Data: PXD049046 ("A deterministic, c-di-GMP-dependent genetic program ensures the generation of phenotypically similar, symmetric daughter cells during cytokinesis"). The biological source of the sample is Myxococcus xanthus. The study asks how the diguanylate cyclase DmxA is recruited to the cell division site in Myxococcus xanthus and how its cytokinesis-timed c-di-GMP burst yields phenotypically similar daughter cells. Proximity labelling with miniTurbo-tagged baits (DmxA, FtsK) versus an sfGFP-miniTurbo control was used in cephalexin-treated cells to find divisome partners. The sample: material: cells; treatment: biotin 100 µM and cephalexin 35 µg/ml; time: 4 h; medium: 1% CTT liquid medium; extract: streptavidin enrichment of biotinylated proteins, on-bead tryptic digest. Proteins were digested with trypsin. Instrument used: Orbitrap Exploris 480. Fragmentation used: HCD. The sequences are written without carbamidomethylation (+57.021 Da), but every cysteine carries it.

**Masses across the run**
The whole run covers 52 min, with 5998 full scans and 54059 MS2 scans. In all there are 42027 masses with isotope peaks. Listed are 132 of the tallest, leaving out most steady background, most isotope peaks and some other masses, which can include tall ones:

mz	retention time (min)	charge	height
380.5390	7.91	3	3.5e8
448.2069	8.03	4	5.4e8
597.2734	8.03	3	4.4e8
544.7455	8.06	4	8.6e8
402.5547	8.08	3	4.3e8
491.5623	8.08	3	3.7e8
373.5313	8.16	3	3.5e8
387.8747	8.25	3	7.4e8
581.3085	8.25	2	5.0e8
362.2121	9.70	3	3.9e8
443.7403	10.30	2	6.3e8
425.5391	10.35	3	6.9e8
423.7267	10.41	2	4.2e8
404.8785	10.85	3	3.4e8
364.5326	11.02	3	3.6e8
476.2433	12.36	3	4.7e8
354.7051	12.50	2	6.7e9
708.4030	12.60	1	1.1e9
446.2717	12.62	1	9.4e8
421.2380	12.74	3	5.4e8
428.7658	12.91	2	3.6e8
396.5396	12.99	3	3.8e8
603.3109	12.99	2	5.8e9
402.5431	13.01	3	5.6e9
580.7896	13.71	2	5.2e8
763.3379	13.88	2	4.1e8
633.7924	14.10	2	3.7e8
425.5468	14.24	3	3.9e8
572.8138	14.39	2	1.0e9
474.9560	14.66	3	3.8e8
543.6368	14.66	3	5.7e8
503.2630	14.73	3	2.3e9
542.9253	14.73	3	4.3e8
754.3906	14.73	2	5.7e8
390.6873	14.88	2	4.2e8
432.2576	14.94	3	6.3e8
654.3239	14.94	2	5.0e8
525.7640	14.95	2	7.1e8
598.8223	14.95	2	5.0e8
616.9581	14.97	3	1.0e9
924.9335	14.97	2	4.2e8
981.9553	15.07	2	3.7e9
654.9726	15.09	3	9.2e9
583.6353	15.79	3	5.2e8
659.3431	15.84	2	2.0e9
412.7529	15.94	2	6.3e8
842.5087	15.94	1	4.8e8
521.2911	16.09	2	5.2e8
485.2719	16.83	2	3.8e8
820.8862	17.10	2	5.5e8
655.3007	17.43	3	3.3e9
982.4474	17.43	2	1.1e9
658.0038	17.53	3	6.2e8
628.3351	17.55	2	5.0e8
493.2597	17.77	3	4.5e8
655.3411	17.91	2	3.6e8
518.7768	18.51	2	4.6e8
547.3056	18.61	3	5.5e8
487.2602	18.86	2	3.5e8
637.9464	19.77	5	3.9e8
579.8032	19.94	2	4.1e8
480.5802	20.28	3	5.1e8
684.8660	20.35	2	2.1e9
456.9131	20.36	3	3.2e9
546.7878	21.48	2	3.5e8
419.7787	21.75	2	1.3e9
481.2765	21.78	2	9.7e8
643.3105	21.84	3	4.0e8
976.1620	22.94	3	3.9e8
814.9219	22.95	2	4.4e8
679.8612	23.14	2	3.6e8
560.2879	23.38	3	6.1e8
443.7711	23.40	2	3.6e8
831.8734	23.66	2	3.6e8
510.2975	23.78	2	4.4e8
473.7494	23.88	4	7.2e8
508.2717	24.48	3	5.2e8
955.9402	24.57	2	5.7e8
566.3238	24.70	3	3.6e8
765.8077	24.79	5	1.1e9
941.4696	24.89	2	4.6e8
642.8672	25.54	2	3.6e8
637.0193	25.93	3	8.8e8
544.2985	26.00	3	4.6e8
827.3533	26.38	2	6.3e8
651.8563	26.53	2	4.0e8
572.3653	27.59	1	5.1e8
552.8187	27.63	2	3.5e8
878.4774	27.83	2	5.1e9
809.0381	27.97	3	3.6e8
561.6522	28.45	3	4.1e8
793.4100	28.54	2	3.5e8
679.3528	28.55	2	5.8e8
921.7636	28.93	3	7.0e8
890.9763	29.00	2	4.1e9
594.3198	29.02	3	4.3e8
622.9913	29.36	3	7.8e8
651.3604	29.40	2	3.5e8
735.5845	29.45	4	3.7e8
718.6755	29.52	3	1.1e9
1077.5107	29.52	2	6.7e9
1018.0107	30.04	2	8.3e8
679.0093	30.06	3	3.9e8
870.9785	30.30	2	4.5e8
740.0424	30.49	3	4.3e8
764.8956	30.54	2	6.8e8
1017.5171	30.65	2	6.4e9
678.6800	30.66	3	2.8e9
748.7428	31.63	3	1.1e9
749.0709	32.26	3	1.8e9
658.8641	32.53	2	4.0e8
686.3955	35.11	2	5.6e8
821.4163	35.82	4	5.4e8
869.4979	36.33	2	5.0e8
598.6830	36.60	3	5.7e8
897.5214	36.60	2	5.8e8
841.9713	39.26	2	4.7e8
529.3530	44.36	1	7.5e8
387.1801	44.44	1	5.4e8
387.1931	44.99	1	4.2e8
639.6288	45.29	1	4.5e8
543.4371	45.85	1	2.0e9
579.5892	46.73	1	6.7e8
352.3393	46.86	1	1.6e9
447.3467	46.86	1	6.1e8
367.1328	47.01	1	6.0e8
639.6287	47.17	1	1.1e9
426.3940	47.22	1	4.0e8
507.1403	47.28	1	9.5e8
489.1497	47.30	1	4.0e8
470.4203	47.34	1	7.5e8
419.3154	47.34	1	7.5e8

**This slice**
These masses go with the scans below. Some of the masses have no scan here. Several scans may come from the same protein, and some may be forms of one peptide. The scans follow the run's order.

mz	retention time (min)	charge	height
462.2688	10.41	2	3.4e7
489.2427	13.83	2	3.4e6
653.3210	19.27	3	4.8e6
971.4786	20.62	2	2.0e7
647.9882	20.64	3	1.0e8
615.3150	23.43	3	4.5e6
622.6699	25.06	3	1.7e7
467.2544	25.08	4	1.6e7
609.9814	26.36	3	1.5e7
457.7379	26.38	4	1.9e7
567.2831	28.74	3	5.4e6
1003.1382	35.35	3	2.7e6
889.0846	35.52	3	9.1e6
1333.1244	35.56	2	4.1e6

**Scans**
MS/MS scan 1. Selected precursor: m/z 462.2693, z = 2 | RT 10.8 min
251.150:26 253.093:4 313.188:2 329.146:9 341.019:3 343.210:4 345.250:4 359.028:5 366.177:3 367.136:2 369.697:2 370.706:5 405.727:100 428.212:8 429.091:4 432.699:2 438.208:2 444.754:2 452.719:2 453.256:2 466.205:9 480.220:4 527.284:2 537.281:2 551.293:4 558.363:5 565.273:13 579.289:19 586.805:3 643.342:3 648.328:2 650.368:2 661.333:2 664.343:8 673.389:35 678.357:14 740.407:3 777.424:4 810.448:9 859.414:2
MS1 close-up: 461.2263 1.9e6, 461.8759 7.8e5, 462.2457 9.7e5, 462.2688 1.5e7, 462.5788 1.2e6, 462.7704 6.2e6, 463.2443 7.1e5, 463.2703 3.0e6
Peak identities:
345.250	y3
558.363	y5
673.389	y6
810.448	y7
405.727	y7++
251.150	b2
366.177	b3
480.220	b4
579.289	b5
678.357	b6
777.424	b7
661.333	b6-NH3
551.293	a5
253.093	int HD
313.188	int NVV
329.146	int DNV
367.136	int HDN
428.212	int DNVV
466.205	int HDNV
Putative peptide: IHDNVVVK (prob. 99%)

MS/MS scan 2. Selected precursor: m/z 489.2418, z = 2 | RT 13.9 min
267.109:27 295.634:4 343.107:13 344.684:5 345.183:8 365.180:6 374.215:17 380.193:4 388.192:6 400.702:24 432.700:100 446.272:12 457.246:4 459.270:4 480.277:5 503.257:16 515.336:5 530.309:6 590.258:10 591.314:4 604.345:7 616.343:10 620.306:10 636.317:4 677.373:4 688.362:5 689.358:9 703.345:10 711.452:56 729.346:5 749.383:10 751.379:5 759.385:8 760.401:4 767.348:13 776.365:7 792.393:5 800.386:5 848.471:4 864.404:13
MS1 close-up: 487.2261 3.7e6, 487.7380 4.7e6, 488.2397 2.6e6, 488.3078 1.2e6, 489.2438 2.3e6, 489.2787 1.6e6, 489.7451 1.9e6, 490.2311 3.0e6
Peak identities:
620.306	y6
767.348	y7
864.404	y8
432.700	y8++
703.345	y7-CH4SO
400.702	y8-CH4SO++
457.246	parent-CH4SO++
Putative peptide: IPM[Oxidation]GVEGMK (prob. 85%)

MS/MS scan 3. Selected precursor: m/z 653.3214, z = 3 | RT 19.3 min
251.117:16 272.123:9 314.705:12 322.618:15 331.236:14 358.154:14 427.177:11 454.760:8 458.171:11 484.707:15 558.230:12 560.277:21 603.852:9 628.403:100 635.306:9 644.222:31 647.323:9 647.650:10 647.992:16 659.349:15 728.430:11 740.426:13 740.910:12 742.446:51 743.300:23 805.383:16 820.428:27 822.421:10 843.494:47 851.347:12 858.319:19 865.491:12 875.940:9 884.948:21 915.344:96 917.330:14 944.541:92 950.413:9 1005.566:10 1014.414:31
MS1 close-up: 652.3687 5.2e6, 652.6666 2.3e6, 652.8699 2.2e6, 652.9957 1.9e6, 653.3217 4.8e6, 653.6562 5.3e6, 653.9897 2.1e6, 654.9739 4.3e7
Peak identities:
331.236	y3
628.403	y6
314.705	y6++
742.446	y7
843.494	y8
944.541	y9
560.277	y16+++
427.177	b4
644.222	b6
322.618	b6++
743.300	b7
858.319	b8
915.344	b9
458.171	b9++
1014.414	b10
558.230	b11++
851.347	b9-CH4SO
950.413	b10-CH4SO
647.323	parent-H2O+++
647.650	parent-NH3+++
272.123	int VDG
Putative peptide: AHAM[Oxidation]GCVDGVTTNPSLLAK (prob. 99%)

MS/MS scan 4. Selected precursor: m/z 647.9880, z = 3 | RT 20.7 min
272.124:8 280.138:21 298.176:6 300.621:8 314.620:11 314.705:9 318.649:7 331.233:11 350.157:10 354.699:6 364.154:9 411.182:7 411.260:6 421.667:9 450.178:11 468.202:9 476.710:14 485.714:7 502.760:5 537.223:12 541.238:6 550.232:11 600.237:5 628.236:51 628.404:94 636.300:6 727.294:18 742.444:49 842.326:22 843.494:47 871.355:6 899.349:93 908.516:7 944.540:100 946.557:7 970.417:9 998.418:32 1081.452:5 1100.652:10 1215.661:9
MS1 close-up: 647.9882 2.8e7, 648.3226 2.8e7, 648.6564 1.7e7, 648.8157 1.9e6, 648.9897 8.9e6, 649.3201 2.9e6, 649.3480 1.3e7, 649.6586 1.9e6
Relative to scan 3, this peptide measures about 16.00 Da lighter. Recurring here: scan 3's y3, y6, y6++, y7, y8 and y9. Moved by the same mass, divided by the ion's charge: scan 3's b4 to 411.182, b6 to 628.236, b6++ to 314.620, b8 to 842.326, b9 to 899.349.
Peak identities:
331.233	y3
628.404	y6
314.705	y6++
742.444	y7
843.494	y8
944.540	y9
1215.661	y12
280.138	b3
411.182	b4
468.202	b5
628.236	b6
314.620	b6++
364.154	b7++
842.326	b8
421.667	b8++
899.349	b9
450.178	b9++
998.418	b10
550.232	b11++
1081.452	b11-H2O
600.237	a6
871.355	a9
970.417	a10
272.124	int VDG
298.176	int PSL
411.260	int PSLL
Putative peptide: AHAMGCVDGVTTNPSLLAK (prob. 99%)

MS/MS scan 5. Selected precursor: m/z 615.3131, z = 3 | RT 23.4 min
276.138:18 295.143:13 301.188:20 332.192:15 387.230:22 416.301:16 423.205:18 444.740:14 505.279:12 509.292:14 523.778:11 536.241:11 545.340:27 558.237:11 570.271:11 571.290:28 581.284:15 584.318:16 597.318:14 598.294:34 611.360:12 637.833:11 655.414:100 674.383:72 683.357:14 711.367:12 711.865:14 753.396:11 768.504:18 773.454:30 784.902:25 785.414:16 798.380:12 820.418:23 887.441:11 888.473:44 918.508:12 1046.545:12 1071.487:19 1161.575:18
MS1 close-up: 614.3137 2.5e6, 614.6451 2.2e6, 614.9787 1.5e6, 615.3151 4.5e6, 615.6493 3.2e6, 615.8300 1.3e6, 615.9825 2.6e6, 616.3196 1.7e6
Peak identities:
416.301	y3
545.340	y4
674.383	y5
773.454	y6
387.230	y6++
888.473	y7
444.740	y7++
1046.545	y9
523.778	y9++
1161.575	y10
581.284	y10++
637.833	y11++
711.367	y12++
784.902	y13++
276.138	b2
423.205	b3
570.271	b4
683.357	b5
798.380	b6
1071.487	b9
536.241	b9++
295.143	int FF
711.865	y12++ isotope
Putative peptide: M[Oxidation]KFFIDSADVEEIRK (prob. 99%)

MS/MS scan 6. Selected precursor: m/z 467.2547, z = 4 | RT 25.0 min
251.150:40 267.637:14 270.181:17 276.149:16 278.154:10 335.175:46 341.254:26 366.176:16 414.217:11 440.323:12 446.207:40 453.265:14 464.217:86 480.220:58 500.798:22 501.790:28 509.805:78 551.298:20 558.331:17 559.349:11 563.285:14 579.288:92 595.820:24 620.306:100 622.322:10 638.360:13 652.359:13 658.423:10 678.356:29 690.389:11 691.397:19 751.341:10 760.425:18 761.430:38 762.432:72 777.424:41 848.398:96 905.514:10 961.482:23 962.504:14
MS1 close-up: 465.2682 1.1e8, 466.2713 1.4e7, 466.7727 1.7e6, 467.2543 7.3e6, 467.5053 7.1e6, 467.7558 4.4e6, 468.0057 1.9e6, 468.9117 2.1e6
Relative to scan 1, the neutral mass is about 942.47 Da heavier. Shared peaks include scan 1's b2, b3, b4, b5, b6 and b7.
Peak identities:
278.154	y2
335.175	y3
464.217	y4
563.285	y5
620.306	y6
751.341	y7
848.398	y8
961.482	y9
251.150	b2
366.176	b3
480.220	b4
579.288	b5
678.356	b6
777.424	b7
905.514	b8
453.265	b8++
509.805	b9++
558.331	b10++
652.359	b12++
446.207	y4-H2O
500.798	b9-H2O++
341.254	int VKI
440.323	int VVKI
Putative peptide: IHDNVVVKIPMGVEGMK (prob. 99%)

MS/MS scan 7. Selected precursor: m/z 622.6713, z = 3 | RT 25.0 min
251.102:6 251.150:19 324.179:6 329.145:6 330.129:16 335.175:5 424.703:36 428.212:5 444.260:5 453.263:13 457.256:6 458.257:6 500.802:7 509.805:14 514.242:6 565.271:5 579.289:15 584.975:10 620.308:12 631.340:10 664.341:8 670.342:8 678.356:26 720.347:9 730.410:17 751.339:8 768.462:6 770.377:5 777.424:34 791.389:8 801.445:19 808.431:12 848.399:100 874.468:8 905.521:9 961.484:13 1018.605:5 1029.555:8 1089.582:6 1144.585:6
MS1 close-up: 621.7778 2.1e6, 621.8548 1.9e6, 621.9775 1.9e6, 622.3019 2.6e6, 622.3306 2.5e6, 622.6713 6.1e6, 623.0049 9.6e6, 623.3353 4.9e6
The same neutral mass as scan 6, in a different charge state and at about the same time. Shared peaks include that scan's b7, b8, b8++, b9++, y3, y6, y8 and y9.
Peak identities:
335.175	y3
620.308	y6
848.399	y8
424.703	y8++
961.484	y9
1089.582	y10
808.431	y15++
584.975	y16+++
251.150	b2
579.289	b5
678.356	b6
777.424	b7
905.521	b8
453.263	b8++
1018.605	b9
509.805	b9++
444.260	b8-H2O++
500.802	b9-H2O++
329.145	int DNV
428.212	int DNVV
Putative peptide: IHDNVVVKIPMGVEGMK (prob. 99%)

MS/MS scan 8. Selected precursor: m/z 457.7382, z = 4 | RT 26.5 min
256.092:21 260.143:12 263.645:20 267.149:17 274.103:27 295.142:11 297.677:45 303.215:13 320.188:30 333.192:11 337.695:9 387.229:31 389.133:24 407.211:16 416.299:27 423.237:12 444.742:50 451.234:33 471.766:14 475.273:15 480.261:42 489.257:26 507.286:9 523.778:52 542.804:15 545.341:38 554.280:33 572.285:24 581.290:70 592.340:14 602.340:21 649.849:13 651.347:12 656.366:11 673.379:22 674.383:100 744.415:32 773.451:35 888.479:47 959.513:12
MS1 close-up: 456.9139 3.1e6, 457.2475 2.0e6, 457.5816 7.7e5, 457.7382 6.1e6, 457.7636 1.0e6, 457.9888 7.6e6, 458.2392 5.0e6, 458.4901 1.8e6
Against scan 5, the neutral mass is about 15.99 Da lighter. Shared peaks include scan 5's y4, y5, y6, y6++, y7, y7++, y9++ and y10++. Moved by the same mass: that scan's b2 to 260.143, b3 to 407.211, b4 to 554.280.
Peak identities:
303.215	y2
416.299	y3
545.341	y4
674.383	y5
337.695	y5++
773.451	y6
387.229	y6++
888.479	y7
444.742	y7++
959.513	y8
480.261	y8++
523.778	y9++
581.290	y10++
260.143	b2
407.211	b3
554.280	b4
656.366	y5-H2O
572.285	y10-H2O++
256.092	int DSA-H2O
267.149	int FF-CO
274.103	int DSA
295.142	int FF
389.133	int DSAD
423.237	int KFF
Putative peptide: MKFFIDSADVEEIRK (prob. 99%)

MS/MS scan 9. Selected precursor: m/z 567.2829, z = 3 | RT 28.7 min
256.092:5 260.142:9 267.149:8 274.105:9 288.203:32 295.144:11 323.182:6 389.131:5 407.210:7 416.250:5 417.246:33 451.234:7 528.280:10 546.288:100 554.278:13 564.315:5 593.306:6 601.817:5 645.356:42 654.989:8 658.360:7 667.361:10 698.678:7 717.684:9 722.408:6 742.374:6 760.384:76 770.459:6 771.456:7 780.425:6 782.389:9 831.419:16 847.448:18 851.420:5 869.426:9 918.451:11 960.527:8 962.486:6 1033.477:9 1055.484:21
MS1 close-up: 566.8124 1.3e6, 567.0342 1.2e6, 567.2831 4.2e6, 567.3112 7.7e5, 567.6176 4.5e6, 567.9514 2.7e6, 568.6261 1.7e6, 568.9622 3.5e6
Compared with scan 8, the neutral mass is about 128.10 Da lighter. Recurring here: scan 8's b2, b3 and b4. Shifted by that mass, divided by the ion's charge: scan 8's y3 to 288.203 (y2 here), y4 to 417.246 (y3 here), y5 to 546.288 (y4 here), y6 to 645.356 (y5 here), y6++ to 323.182 (y5++ here).
Peak identities:
288.203	y2
417.246	y3
546.288	y4
645.356	y5
323.182	y5++
760.384	y6
831.419	y7
918.451	y8
1033.477	y9
260.142	b2
407.210	b3
554.278	b4
667.361	b5
782.389	b6
869.426	b7
1055.484	b9
528.280	y4-H2O
742.374	y6-H2O
256.092	int DSA-H2O
267.149	int FF-CO
274.105	int DSA
295.144	int FF
389.131	int DSAD
Putative peptide: MKFFIDSADVEEIR (prob. 99%)

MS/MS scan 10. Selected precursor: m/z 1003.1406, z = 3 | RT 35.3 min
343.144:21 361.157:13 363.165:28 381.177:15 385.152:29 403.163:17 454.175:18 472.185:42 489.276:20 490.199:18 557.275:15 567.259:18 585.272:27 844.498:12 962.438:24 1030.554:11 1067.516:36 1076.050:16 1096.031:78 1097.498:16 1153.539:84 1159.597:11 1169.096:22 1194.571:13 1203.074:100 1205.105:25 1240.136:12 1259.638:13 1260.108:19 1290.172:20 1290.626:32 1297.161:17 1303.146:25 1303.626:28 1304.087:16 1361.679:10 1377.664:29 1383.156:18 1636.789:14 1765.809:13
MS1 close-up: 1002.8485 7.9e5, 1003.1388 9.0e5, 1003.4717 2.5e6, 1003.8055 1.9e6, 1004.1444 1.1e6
Peak identities:
489.276	y4
844.498	y7
1030.554	y9
1159.597	y10
1290.626	y11
1377.664	y12
1636.789	y14
1765.809	y15
962.438	y17++
1067.516	y19++
1096.031	y20++
1153.539	y21++
1203.074	y22++
1303.146	y24++
1383.156	y25++
403.163	b3
490.199	b4
1194.571	y22-NH3++
385.152	b3-H2O
472.185	b4-H2O
585.272	b5-H2O
343.144	int ICS-H2O
361.157	int ICS
Putative peptide: EICSIVDGPISAECVSMEADELIKEGR (prob. 99%)

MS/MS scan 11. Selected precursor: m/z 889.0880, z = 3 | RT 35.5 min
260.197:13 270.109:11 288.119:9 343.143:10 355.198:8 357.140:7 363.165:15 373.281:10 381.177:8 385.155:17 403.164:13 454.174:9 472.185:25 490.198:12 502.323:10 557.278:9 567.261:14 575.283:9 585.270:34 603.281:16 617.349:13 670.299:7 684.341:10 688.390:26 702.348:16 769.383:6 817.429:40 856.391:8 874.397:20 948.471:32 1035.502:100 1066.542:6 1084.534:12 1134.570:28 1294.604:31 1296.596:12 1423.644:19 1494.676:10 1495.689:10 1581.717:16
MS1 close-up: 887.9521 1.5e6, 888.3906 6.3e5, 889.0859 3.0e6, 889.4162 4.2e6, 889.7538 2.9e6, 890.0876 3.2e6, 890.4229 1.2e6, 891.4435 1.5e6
Compared with scan 10, this peptide measures about 342.16 Da lighter. The peaks in common include scan 10's b3 and b4. Moved by the same mass: scan 10's y9 to 688.390 (y6 here), y10 to 817.429 (y7 here), y11 to 948.471 (y8 here), y12 to 1035.502 (y9 here), y14 to 1294.604 (y11 here).
Peak identities:
260.197	y2
373.281	y3
502.323	y4
617.349	y5
688.390	y6
817.429	y7
948.471	y8
1035.502	y9
1134.570	y10
1294.604	y11
1423.644	y12
1494.676	y13
1581.717	y14
403.164	b3
490.198	b4
603.281	b5
702.348	b6
874.397	b8
1084.534	b10
385.155	b3-H2O
472.185	b4-H2O
585.270	b5-H2O
684.341	b6-H2O
856.391	b8-H2O
575.283	a5
270.109	int DGP
288.119	int SAE
355.198	int GPIS
1495.689	y13 isotope
Putative peptide: EICSIVDGPISAECVSMEADELIK (prob. 99%)

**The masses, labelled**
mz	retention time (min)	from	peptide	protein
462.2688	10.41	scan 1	IHDNVVVK	tal
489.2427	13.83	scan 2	IPM[Oxidation]GVEGMK	tal
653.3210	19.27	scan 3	AHAM[Oxidation]GCVDGVTTNPSLLAK	tal
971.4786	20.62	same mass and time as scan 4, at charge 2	AHAMGCVDGVTTNPSLLAK	tal
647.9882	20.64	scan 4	AHAMGCVDGVTTNPSLLAK	tal
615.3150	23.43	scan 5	M[Oxidation]KFFIDSADVEEIRK	tal
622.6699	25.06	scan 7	IHDNVVVKIPMGVEGMK	tal
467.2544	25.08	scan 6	IHDNVVVKIPMGVEGMK	tal
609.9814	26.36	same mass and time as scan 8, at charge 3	MKFFIDSADVEEIRK	tal
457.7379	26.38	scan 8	MKFFIDSADVEEIRK	tal
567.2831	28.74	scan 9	MKFFIDSADVEEIR	tal
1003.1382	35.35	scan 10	EICSIVDGPISAECVSMEADELIKEGR	tal
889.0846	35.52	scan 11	EICSIVDGPISAECVSMEADELIK	tal
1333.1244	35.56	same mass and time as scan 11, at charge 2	EICSIVDGPISAECVSMEADELIK	tal

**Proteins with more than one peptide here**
- Scans 1, 2, 3, 4, 5, 6, 7, 8, 9, 10 and 11: 8 peptides of Probable transaldolase (tal, Q1CZW4). These scans cover residues 1-34, 45-71 and 76-92 of its 223 residues.